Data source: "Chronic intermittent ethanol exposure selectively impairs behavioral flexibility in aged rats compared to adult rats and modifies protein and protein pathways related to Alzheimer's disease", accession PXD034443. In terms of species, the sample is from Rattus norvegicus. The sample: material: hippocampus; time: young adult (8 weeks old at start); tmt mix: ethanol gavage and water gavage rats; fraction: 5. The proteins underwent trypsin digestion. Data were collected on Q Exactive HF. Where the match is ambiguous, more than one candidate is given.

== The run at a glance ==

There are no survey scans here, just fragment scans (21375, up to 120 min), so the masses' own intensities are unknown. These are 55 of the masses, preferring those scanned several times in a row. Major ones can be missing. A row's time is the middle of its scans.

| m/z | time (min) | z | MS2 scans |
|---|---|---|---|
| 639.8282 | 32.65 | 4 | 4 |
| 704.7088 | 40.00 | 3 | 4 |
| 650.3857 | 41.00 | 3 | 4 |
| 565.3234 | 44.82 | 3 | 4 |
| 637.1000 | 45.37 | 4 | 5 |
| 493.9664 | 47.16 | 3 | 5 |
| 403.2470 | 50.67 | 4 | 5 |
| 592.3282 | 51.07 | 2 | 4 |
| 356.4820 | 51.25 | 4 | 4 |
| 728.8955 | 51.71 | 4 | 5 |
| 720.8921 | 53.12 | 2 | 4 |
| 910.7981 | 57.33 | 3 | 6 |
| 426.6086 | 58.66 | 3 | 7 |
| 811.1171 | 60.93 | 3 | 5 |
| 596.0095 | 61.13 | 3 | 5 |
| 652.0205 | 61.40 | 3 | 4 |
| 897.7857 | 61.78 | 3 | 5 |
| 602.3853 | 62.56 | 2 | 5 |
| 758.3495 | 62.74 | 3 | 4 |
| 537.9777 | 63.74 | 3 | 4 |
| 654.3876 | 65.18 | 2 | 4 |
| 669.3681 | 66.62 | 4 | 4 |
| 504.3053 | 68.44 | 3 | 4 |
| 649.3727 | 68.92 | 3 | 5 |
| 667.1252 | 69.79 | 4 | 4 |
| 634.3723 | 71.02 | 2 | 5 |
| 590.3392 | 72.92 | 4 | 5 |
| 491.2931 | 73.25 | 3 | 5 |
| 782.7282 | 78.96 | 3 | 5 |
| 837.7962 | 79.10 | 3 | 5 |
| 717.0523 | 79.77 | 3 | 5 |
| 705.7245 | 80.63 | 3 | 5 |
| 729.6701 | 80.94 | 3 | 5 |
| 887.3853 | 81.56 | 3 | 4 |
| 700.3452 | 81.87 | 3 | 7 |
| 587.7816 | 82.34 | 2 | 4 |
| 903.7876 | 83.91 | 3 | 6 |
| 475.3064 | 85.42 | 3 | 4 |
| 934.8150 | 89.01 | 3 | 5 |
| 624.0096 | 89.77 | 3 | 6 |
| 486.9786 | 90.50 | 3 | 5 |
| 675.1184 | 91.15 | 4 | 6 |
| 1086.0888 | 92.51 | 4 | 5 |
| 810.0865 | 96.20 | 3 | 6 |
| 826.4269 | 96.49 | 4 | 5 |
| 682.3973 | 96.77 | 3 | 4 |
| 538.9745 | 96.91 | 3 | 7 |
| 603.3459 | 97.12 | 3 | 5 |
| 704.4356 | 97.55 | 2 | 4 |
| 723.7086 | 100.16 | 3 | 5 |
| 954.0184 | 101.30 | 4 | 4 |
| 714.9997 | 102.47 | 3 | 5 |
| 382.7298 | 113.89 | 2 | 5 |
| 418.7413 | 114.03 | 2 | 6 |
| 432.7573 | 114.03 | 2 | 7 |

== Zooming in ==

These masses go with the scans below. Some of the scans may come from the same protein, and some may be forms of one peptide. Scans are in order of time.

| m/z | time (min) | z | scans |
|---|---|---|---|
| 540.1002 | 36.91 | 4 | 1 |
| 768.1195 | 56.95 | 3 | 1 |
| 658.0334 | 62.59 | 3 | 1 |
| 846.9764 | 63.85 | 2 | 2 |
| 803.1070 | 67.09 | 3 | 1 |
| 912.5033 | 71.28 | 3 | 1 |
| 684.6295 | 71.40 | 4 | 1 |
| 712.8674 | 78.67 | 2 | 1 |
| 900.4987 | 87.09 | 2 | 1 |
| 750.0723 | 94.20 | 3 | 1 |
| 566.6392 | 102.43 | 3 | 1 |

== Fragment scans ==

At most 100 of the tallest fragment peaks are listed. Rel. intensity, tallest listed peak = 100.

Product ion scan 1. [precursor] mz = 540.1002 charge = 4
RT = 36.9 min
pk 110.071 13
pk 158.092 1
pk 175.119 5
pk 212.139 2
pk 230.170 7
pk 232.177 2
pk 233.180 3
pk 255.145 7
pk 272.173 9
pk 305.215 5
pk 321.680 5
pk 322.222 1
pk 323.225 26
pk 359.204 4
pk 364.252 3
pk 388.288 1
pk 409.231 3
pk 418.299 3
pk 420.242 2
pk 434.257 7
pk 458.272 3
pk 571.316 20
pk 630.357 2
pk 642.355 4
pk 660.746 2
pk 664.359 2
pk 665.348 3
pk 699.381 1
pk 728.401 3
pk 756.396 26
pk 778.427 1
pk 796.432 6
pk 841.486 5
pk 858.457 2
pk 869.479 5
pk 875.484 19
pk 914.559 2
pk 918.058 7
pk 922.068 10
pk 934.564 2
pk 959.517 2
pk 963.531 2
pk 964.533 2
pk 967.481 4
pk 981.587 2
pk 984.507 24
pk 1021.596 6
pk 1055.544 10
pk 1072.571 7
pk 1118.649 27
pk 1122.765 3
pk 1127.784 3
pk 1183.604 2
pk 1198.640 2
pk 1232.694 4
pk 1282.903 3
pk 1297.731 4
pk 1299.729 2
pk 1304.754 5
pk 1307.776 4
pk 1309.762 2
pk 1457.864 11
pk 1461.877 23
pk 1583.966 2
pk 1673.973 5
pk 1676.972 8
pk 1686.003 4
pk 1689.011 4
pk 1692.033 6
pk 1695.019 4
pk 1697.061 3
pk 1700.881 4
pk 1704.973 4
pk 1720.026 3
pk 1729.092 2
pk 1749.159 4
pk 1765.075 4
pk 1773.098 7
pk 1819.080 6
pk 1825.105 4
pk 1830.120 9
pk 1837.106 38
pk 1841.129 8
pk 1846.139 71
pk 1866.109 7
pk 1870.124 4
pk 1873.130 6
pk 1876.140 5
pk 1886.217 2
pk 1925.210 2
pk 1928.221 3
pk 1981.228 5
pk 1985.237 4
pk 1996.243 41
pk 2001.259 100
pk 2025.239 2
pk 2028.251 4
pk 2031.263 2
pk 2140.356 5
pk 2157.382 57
First choice: [TMTpro]-LK[TMTpro]K[TMTpro]PLQQHPR, probability 90%
Peak identities: imm. H 110.07 | y1-NH3 158.09 | y1 175.12 | y2-NH3 255.15 | y2 272.17 | tag ion 305.22 | y3 409.23 | b1 418.30 | y5 665.35 | y6 778.43 | y7-NH3 858.46 | y7 875.48 | b3 1282.90 | y8 1307.78 | b7 1749.16 | b8 1886.22 | precursor 2157.38

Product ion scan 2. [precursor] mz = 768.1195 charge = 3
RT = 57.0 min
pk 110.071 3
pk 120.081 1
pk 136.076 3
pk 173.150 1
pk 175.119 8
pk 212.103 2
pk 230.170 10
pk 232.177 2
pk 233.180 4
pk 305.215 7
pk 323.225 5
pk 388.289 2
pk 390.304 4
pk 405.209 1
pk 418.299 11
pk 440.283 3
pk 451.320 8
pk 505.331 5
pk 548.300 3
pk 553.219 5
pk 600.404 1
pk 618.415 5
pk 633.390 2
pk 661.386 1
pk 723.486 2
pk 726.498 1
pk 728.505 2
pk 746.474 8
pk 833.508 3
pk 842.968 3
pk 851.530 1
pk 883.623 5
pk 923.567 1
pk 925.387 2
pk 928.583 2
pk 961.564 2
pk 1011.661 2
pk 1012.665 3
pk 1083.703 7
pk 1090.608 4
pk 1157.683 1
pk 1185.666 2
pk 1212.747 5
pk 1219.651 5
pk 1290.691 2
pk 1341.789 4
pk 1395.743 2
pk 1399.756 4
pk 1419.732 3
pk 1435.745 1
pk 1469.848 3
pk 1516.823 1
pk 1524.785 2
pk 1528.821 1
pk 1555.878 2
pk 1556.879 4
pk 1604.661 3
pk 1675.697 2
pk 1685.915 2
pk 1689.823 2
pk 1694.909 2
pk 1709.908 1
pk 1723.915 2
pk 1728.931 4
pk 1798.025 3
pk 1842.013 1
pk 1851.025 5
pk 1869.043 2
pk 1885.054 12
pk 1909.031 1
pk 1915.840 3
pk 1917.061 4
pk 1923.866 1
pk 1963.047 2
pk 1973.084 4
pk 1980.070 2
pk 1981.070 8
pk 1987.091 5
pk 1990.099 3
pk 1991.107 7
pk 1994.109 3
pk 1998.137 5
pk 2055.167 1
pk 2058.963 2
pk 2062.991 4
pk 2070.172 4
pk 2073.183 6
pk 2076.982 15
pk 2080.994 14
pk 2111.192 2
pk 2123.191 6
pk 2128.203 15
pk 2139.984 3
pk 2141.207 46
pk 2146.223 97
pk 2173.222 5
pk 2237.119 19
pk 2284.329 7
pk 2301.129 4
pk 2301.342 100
First choice: [TMTpro]-ISLQSQEEAEK[TMTpro]K[TMTpro], probability 99%
Peak identities: tag ion 305.22 | a1 390.30 | b1 418.30 | y1 451.32 | b2 505.33 | b3-H2O 600.40 | b3 618.42 | b4 746.47 | b5 833.51 | y9 2+ 842.97 | y2 883.62 | b6 961.56 | y3 1012.67 | y4 1083.70 | b7 1090.61 | y5 1212.75 | b8 1219.65 | b9 1290.69 | y6 1341.79 | b10 1419.73 | y7 1469.85 | y8 1556.88 | y10 1798.03 | y11 1885.05

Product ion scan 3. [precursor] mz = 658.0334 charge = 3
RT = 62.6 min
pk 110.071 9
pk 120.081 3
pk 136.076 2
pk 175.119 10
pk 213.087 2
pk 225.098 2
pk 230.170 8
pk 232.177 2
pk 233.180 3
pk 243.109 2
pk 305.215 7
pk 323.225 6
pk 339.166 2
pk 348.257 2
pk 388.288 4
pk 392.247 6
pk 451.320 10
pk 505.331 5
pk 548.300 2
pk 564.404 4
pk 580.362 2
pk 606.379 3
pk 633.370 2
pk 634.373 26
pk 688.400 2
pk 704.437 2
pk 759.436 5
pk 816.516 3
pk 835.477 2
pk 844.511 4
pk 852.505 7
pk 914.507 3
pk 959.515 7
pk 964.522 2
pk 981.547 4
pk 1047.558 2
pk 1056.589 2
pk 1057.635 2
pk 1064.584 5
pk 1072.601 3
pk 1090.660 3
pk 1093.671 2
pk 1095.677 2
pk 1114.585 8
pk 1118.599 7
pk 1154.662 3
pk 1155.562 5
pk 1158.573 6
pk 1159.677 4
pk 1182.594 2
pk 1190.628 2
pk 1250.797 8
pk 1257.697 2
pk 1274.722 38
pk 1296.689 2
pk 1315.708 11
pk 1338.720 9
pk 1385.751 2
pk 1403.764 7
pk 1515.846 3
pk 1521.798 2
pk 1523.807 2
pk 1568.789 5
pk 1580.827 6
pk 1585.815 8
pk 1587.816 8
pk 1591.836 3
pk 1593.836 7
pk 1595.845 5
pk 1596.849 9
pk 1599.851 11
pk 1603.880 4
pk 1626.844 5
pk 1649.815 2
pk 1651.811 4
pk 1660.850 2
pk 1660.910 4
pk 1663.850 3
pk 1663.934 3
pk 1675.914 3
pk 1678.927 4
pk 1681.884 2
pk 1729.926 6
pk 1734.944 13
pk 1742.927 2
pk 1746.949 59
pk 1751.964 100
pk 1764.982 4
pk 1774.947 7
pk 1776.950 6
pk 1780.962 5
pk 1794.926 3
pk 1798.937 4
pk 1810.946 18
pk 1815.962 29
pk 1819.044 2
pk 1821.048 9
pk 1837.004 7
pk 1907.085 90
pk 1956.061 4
First choice: [TMTpro]-SLEPLM[Oxidation]EMNK[TMTpro]R, probability 90%
Peak identities: y1 175.12 | tag ion 305.22 | b1 392.25 | b2 505.33 | a3 606.38 | b3 634.37 | y3-NH3 704.44 | a5 816.52 | y4-NH3 835.48 | b5 844.51 | y4 852.51 | y5-NH3 964.52 | y5 981.55 | b7-CH4SO 1056.59 | y6-CH4SO 1064.58 | y8-CH4SO 1274.72 | y8 1338.72 | y9-CH4SO 1403.76 | b10-NH3 1780.96

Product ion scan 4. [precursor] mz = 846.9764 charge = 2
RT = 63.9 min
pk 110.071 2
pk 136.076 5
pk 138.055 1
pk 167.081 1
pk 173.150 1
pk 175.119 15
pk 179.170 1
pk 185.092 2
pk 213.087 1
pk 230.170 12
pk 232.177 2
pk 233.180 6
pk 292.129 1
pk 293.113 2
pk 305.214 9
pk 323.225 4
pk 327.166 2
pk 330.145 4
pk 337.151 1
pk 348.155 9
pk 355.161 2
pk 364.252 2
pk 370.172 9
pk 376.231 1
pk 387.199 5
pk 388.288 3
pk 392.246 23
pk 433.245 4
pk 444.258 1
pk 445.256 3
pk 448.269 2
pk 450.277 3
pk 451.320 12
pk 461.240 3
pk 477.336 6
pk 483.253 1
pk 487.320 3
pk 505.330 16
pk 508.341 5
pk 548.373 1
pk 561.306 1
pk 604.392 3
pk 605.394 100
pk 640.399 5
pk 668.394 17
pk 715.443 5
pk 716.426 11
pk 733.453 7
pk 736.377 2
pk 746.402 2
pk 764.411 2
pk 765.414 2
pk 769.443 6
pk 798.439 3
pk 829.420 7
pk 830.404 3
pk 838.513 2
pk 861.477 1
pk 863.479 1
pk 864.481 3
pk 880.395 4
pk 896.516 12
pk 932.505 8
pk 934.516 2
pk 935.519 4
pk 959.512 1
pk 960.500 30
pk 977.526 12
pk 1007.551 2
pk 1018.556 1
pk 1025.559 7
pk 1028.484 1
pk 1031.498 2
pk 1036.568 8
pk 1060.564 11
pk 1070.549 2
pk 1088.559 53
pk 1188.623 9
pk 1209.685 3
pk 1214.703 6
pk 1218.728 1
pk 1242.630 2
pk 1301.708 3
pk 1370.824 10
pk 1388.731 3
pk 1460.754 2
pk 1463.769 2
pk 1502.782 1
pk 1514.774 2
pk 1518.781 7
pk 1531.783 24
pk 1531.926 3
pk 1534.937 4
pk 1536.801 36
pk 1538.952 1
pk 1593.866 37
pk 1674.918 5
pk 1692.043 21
First choice: [TMTpro]-SIYEYQPGK[TMTpro], probability 99%
Peak identities: imm. Y 136.08 | int. YQ 292.13 | int. YE 293.11 | tag ion 305.21 | a1 364.25 | b1 392.25 | y1 451.32 | a2 477.34 | b2-H2O 487.32 | b2 505.33 | y2 508.34 | y3 605.39 | a3 640.40 | b3 668.39 | y4-H2O 715.44 | y4-NH3 716.43 | y4 733.45 | y5 896.52 | a5 932.51 | b5 960.50 | y6-H2O 1007.55 | y6 1025.56 | a6 1060.56 | b6-H2O 1070.55 | b6 1088.56 | y7 1188.62 | b8 1242.63 | y8 1301.71

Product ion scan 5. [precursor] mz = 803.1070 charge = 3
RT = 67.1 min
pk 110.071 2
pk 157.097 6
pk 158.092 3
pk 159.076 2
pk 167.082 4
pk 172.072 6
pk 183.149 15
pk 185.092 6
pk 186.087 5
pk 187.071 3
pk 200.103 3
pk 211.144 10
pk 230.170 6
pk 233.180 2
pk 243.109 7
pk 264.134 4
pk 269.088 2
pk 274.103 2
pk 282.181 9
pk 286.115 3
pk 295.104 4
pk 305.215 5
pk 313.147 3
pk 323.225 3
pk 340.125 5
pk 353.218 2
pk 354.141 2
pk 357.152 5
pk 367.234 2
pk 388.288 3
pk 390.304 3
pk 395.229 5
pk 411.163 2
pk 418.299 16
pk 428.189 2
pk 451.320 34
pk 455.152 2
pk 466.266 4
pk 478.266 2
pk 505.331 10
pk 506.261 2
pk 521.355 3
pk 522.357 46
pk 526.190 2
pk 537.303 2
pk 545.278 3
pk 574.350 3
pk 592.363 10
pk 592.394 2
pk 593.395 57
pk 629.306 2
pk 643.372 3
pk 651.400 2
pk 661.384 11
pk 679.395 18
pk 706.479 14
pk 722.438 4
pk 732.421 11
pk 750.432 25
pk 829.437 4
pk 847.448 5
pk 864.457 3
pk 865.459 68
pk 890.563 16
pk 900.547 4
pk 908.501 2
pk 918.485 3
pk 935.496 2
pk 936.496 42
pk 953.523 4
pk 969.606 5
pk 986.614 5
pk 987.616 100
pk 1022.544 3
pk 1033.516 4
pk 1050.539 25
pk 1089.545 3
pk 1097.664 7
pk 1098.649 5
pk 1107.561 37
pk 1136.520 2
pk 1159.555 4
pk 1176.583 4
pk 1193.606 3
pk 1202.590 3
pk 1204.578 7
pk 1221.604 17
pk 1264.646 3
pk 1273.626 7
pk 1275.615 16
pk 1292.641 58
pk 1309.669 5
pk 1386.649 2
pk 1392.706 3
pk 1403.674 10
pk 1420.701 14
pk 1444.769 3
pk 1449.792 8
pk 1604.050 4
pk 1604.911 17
First choice: [TMTpro]-LSSSADANGNAQPSPLAAK[TMTpro], probability 99%
Peak identities: int. PS-CO 157.10 | int. AN-CO 158.09 | int. SA 159.08 | int. PS-H2O 167.08 | int. NG 172.07 | int. PL-CO 183.15 | int. PS 185.09 | int. AN 186.09 | int. AD 187.07 | int. AQ 200.10 | int. PL 211.14 | int. ANG 243.11 | int. SAD 274.10 | int. PLA 282.18 | int. NGN 286.12 | tag ion 305.22 | int. PLAA 353.22 | int. ANGN 357.15 | a1 390.30 | int. PSPL 395.23 | b1 418.30 | y1 451.32 | int. PSPLA 466.27 | b2 505.33 | y2 522.36 | int. PSPLAA 537.30 | b3-H2O 574.35 | b3 592.36 | y3 593.40 | a4 651.40 | b4-H2O 661.38 | b4 679.40 | y4 706.48 | a5 722.44 | b5-H2O 732.42 | b5 750.43 | b6-H2O 847.45 | b6 865.46 | y6 890.56 | a7 908.50 | b7-H2O 918.49 | b7 936.50 | y7-H2O 969.61 | y7 987.62 | a8 1022.54 | b8-NH3 1033.52 | b8 1050.54 | b9-H2O 1089.55 | y8-H2O 1097.66 | y8-NH3 1098.65 | b9 1107.56 | a10 1193.61 | b10-NH3 1204.58 | b10 1221.60 | a11 1264.65 | b11-NH3 1275.62 | b11 1292.64 | a12 1392.71 | b12-NH3 1403.67 | b12 1420.70

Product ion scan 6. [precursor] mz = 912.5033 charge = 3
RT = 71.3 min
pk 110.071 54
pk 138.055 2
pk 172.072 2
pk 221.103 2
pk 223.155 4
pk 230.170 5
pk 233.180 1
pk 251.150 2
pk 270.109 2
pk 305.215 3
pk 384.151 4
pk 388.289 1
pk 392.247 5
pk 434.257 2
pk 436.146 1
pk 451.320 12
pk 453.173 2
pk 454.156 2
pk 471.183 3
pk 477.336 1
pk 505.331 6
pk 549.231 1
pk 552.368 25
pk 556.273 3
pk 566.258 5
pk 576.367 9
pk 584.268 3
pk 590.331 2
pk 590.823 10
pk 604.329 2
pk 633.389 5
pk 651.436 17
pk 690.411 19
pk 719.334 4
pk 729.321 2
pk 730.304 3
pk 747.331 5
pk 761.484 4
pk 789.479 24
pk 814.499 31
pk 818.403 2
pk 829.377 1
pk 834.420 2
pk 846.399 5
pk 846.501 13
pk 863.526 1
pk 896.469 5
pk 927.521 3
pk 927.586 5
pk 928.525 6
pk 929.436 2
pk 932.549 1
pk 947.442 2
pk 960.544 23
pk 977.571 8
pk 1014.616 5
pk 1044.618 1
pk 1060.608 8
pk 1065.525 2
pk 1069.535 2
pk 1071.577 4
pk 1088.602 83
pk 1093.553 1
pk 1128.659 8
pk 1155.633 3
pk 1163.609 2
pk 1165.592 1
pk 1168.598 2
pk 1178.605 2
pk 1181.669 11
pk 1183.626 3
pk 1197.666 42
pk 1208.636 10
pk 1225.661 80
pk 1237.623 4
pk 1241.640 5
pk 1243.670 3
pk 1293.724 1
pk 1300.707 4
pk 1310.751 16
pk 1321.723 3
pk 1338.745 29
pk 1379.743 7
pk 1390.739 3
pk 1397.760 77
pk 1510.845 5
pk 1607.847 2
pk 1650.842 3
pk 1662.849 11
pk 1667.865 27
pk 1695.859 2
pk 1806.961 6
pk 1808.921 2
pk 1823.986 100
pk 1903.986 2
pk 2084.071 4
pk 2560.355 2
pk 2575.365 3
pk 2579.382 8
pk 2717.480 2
First choice: [TMTpro]-SIAGGVGNQHIPGDNSIYVTK[TMTpro], probability 99%
Peak identities: imm. H 110.07 | int. GN 172.07 | int. HI-CO 223.16 | int. HI 251.15 | int. PGD 270.11 | tag ion 305.22 | int. PGDN 384.15 | b1 392.25 | y1 451.32 | int. PGDNS 471.18 | a2 477.34 | b2 505.33 | y2 552.37 | b3 576.37 | int. PGDNSI 584.27 | b10-H2O 2+ 604.33 | b4 633.39 | y3 651.44 | b5 690.41 | a6 761.48 | b6 789.48 | y4 814.50 | b7 846.50 | y5 927.59 | a8 932.55 | b8 960.54 | y6 1014.62 | a9 1060.61 | b9-NH3 1071.58 | b9 1088.60 | y7 1128.66 | a10 1197.67 | b10-NH3 1208.64 | b10 1225.66 | y9 1300.71 | a11 1310.75 | b11-NH3 1321.72 | b11 1338.75 | y10-H2O 1379.74 | y10 1397.76 | y11 1510.85 | b14 1607.85 | b16 1808.92 | b17-H2O 1903.99

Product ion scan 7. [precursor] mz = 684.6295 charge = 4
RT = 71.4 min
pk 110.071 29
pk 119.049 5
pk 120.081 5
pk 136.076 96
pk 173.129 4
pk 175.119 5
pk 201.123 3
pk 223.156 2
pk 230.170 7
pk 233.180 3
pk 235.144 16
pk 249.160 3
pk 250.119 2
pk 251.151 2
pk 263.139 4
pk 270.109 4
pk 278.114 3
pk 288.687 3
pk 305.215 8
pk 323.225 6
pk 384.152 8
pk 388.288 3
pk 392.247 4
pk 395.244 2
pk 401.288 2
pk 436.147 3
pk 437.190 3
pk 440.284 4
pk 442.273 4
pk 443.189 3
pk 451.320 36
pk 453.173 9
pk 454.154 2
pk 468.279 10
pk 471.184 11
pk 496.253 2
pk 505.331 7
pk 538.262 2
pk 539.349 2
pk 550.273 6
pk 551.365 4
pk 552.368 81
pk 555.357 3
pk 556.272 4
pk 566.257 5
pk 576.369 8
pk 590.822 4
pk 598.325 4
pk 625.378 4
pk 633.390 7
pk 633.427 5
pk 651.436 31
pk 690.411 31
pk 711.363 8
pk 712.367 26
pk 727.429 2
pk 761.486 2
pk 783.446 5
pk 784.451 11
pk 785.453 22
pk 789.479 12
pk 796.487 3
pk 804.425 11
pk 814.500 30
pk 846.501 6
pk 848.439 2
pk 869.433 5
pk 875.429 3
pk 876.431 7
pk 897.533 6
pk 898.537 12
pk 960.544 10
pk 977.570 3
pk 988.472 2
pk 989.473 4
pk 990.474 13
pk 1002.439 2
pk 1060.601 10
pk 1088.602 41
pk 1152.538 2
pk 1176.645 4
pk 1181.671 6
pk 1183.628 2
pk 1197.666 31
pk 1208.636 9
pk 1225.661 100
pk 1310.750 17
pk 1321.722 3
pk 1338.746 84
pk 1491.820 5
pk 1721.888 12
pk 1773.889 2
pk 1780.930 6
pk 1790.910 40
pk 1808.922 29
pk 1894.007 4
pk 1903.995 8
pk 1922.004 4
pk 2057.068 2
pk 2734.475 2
Same neutral mass as scan 6, in a different charge state and at about the same time. The peaks in common include scan 6's b9, b10, b11, b16, y1, y2, y3 and y4.
First choice: [TMTpro]-SIAGGVGNQHIPGDNSIYVTK[TMTpro], probability 99%
Peak identities: imm. H 110.07 | imm. Y 136.08 | int. SI-CO 173.13 | int. SI 201.12 | int. HI-CO 223.16 | int. YV-CO 235.14 | int. HI 251.15 | int. YV 263.14 | int. PGD 270.11 | tag ion 305.22 | int. PGDN 384.15 | b1 392.25 | int. GNQH 437.19 | y1 451.32 | int. PGDNS 471.18 | b2 505.33 | y2 552.37 | b3 576.37 | b4 633.39 | y3-H2O 633.43 | y3 651.44 | b5 690.41 | a6 761.49 | b6 789.48 | y4-H2O 796.49 | b14 2+ 804.43 | y4 814.50 | b7 846.50 | b8 960.54 | a9 1060.60 | b9 1088.60 | a10 1197.67 | b10-NH3 1208.64 | b10 1225.66 | a11 1310.75 | b11-NH3 1321.72 | b11 1338.75 | b15 1721.89 | a16 1780.93 | b16-H2O 1790.91 | b16 1808.92 | a17 1894.01 | b17-H2O 1904.00 | b17 1922.00

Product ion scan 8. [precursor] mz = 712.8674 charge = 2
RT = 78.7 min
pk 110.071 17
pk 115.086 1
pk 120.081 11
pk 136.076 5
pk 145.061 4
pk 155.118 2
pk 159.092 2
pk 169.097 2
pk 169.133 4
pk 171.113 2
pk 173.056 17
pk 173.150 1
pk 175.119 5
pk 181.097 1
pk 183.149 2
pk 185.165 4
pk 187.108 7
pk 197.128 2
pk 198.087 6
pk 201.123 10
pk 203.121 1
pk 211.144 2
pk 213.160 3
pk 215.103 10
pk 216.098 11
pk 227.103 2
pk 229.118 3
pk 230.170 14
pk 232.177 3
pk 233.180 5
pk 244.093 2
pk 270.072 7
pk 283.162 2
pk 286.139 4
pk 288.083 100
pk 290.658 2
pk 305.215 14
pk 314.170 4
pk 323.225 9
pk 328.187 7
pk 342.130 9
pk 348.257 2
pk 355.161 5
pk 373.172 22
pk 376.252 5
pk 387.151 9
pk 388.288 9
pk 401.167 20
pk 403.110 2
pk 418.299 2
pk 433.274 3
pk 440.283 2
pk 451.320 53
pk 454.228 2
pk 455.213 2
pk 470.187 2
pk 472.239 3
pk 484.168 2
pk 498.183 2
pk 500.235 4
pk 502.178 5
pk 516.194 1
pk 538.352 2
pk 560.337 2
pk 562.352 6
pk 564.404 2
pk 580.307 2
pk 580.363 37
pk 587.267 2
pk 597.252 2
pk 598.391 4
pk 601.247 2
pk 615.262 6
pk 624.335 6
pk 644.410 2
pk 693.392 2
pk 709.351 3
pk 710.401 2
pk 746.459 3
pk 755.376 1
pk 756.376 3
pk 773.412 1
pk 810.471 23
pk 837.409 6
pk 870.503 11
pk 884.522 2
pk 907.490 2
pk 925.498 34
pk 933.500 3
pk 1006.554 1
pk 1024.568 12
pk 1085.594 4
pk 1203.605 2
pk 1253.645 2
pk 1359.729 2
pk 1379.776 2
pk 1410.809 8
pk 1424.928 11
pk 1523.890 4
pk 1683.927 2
First choice: DGDIVDVMEK[TMTpro], probability 99%
Peak identities: a2 145.06 | b2 173.06 | int. IV-CO 185.17 | int. VD-CO 187.11 | int. DI-CO 201.12 | int. IV 213.16 | int. VD 215.10 | int. DI 229.12 | b3-H2O 270.07 | int. GDI 286.14 | b3 288.08 | tag ion 305.22 | int. VDV 314.17 | int. DIV 328.19 | a4 373.17 | b4 401.17 | y1 451.32 | a5 472.24 | b5 500.24 | y2-H2O 562.35 | y2 580.36 | a6 587.27 | b6-H2O 597.25 | b6 615.26 | y3-H2O 693.39 | y4 810.47 | y5-H2O 907.49 | y5 925.50 | y6-H2O 1006.55 | y6 1024.57

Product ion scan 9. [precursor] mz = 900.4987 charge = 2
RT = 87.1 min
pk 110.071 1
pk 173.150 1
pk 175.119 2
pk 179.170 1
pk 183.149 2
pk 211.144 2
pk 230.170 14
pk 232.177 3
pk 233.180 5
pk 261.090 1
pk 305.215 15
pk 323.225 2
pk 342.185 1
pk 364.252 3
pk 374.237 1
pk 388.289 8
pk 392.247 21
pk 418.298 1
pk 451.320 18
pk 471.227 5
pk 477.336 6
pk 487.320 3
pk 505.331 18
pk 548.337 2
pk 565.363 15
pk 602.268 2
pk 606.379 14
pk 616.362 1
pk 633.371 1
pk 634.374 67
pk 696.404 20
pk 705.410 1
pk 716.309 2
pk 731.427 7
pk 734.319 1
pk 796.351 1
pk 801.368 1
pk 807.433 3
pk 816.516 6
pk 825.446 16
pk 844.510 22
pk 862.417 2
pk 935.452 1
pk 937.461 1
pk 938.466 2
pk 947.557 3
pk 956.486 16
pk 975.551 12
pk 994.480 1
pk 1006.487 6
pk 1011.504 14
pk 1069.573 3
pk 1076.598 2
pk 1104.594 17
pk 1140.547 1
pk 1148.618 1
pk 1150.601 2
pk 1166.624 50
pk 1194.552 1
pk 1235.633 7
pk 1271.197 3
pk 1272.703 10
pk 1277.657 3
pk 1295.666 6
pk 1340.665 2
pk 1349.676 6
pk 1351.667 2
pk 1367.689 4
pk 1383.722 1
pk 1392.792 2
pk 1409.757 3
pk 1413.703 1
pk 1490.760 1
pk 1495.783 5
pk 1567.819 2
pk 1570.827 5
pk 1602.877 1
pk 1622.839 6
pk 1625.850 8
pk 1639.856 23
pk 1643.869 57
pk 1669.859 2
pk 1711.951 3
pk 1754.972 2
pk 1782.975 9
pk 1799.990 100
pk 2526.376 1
Compared with scan 3, this peptide measures about 172.10 Da lighter. Recurring here: that scan's b1, b2, b3 and b5. Moved by the same mass: that scan's y8 to 1166.62 (y7 here).
First choice: [TMTpro]-SLEPLMEMNK[TMTpro], probability 99%
Peak identities: int. PL-CO 183.15 | int. PL 211.14 | int. ME 261.09 | tag ion 305.22 | int. PLM 342.19 | a1 364.25 | b1 392.25 | y1 451.32 | int. EPLM 471.23 | a2 477.34 | b2-H2O 487.32 | b2 505.33 | y2-NH3 548.34 | y2 565.36 | int. PLMEM 602.27 | a3 606.38 | b3-H2O 616.36 | b3 634.37 | y3 696.40 | int. PLMEMN 716.31 | b4 731.43 | y4-H2O 807.43 | a5 816.52 | y4 825.45 | b5 844.51 | a6 947.56 | y5 956.49 | b6 975.55 | y6 1069.57 | a7 1076.60 | b7 1104.59 | y7-H2O 1148.62 | y7 1166.62 | b8 1235.63 | y8-H2O 1277.66 | y8 1295.67 | b9 1349.68 | precursor 1799.99

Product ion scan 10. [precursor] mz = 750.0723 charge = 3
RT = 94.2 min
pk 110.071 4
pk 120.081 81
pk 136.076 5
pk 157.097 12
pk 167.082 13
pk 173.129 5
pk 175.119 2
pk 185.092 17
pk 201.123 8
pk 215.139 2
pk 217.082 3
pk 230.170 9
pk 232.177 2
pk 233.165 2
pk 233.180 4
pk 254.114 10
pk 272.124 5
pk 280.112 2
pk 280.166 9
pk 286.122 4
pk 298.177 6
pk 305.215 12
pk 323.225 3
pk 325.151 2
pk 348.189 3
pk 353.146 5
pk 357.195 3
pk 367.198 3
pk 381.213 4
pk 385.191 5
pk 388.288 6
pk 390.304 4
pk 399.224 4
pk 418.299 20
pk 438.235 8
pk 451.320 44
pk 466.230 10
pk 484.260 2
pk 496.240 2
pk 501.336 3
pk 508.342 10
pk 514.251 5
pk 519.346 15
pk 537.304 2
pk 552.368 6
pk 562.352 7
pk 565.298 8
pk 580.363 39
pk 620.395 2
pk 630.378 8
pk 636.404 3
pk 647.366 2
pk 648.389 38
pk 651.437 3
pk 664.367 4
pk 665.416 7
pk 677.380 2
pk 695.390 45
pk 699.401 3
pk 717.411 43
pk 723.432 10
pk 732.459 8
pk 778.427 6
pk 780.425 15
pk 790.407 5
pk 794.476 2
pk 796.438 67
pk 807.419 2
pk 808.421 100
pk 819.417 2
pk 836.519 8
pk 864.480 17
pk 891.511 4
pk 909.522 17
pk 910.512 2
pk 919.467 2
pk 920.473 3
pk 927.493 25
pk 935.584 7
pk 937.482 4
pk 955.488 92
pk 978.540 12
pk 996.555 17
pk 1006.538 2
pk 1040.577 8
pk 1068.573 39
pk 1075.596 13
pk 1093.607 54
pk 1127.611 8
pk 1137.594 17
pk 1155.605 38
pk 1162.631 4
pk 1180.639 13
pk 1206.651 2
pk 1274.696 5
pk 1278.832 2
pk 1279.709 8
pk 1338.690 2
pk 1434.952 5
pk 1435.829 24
First choice: [TMTpro]-LTEC[Carbamidomethyl]FLSPSLTDEK[TMTpro], probability 99%
Peak identities: imm. F 120.08 | int. SP-CO 157.10 | int. SP-H2O 167.08 | int. LS-CO 173.13 | int. SP 185.09 | int. LS 201.12 | int. LT 215.14 | int. TD 217.08 | int. SPS-H2O 254.11 | int. SPS 272.12 | int. LSP-H2O 280.17 | int. LSP 298.18 | tag ion 305.22 | int. FLS 348.19 | a1 390.30 | int. PSLT 399.22 | b1 418.30 | y1 451.32 | b2-H2O 501.34 | int. PSLTD 514.25 | b2 519.35 | y2-H2O 562.35 | y2 580.36 | a3 620.40 | b3-H2O 630.38 | y9 2+ 647.37 | b3 648.39 | y3-H2O 677.38 | y3 695.39 | y4-H2O 778.43 | a4 780.43 | b4-H2O 790.41 | y4 796.44 | b4 808.42 | y5-H2O 891.51 | y5 909.52 | a5 927.49 | b5-H2O 937.48 | b5 955.49 | y6-H2O 978.54 | y6 996.56 | a6 1040.58 | b6 1068.57 | y7-H2O 1075.60 | y7 1093.61 | a7 1127.61 | b7-H2O 1137.59 | b7 1155.61 | y8-H2O 1162.63 | y8 1180.64

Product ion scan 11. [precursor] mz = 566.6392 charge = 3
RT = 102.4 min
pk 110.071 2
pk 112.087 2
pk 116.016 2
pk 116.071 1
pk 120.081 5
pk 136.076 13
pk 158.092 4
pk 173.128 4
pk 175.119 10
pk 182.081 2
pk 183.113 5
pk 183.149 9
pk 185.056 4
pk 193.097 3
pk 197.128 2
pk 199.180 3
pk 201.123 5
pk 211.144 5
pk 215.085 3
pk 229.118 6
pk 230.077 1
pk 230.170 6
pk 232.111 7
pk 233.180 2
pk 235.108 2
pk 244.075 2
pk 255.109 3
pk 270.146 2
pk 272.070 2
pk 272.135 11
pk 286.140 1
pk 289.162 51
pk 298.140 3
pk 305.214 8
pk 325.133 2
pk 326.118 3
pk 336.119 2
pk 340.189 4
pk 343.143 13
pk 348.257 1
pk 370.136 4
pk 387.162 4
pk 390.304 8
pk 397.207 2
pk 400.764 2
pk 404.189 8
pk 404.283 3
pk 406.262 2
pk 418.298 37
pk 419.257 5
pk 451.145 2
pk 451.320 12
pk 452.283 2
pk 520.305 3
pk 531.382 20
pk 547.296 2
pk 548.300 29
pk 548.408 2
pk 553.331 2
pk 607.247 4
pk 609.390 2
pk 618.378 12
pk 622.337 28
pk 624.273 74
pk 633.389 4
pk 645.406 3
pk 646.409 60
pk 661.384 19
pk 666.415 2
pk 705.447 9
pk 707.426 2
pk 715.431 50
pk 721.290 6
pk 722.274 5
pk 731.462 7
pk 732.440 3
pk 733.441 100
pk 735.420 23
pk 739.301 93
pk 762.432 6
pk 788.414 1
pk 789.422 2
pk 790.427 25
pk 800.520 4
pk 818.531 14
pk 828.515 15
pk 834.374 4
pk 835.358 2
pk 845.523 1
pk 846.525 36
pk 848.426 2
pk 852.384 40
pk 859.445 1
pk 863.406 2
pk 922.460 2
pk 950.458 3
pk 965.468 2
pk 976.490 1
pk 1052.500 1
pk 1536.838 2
First choice: [TMTpro]-ILDSLLDGYDNR, probability 99%
Peak identities: imm. R-NH3 112.09 | imm. Y 136.08 | y1-NH3 158.09 | int. SL-CO 173.13 | y1 175.12 | int. SL-H2O 183.11 | int. SL 201.12 | int. LD 229.12 | int. DN 230.08 | y2-NH3 272.14 | int. LDG 286.14 | y2 289.16 | tag ion 305.21 | int. DGY 336.12 | y3-NH3 387.16 | a1 390.30 | y3 404.19 | b1 418.30 | int. DGYD 451.15 | b2 531.38 | y5-NH3 607.25 | y5 624.27 | b3 646.41 | a4 705.45 | b4-H2O 715.43 | y6-H2O 721.29 | y6-NH3 722.27 | b4 733.44 | y6 739.30 | a5 818.53 | b5-H2O 828.52 | y7-H2O 834.37 | y7-NH3 835.36 | b5 846.53 | y7 852.38 | y8 965.47 | y9 1052.50

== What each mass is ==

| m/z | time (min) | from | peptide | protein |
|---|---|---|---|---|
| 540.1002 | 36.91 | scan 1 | [TMTpro]-LK[TMTpro]K[TMTpro]PLQQHPR | Sorbs1 |
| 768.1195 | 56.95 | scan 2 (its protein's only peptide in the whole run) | [TMTpro]-ISLQSQEEAEK[TMTpro]K[TMTpro] | Nhsl2 (rests on one peptide) |
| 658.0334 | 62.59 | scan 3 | [TMTpro]-SLEPLM[Oxidation]EMNK[TMTpro]R | Dlg2 |
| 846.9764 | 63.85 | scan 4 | [TMTpro]-SIYEYQPGK[TMTpro] | Sorbs1 |
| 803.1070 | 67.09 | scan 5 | [TMTpro]-LSSSADANGNAQPSPLAAK[TMTpro] | Sorbs1 |
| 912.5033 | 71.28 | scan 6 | [TMTpro]-SIAGGVGNQHIPGDNSIYVTK[TMTpro] | Dlg2 (or a close relative) |
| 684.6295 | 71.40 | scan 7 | [TMTpro]-SIAGGVGNQHIPGDNSIYVTK[TMTpro] | Dlg2 (or a close relative) |
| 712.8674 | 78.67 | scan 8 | DGDIVDVMEK[TMTpro] | Sorbs1 |
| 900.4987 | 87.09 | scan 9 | [TMTpro]-SLEPLMEMNK[TMTpro] | Dlg2 |
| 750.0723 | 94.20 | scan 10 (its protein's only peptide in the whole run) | [TMTpro]-LTEC[Carbamidomethyl]FLSPSLTDEK[TMTpro] | Pde10a (rests on one peptide) |
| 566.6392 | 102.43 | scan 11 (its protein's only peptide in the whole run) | [TMTpro]-ILDSLLDGYDNR | Gabra4 (rests on one peptide) |

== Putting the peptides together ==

- Scans 1, 4, 5 and 8: 4 peptides of Sorbin and SH3 domain containing 1 (Sorbs1, A0ABK0LDC1). These scans cover residues 113-131, 363-371, 921-930 and 1585-1594 of its 1623 residues.
- Scans 3, 6, 7 and 9: 3 peptides of Disks large homolog 2 (Dlg2, Q63622). These scans cover residues 206-226 and 782-792 of its 852 residues. 1 of the peptides could also come from a close relative.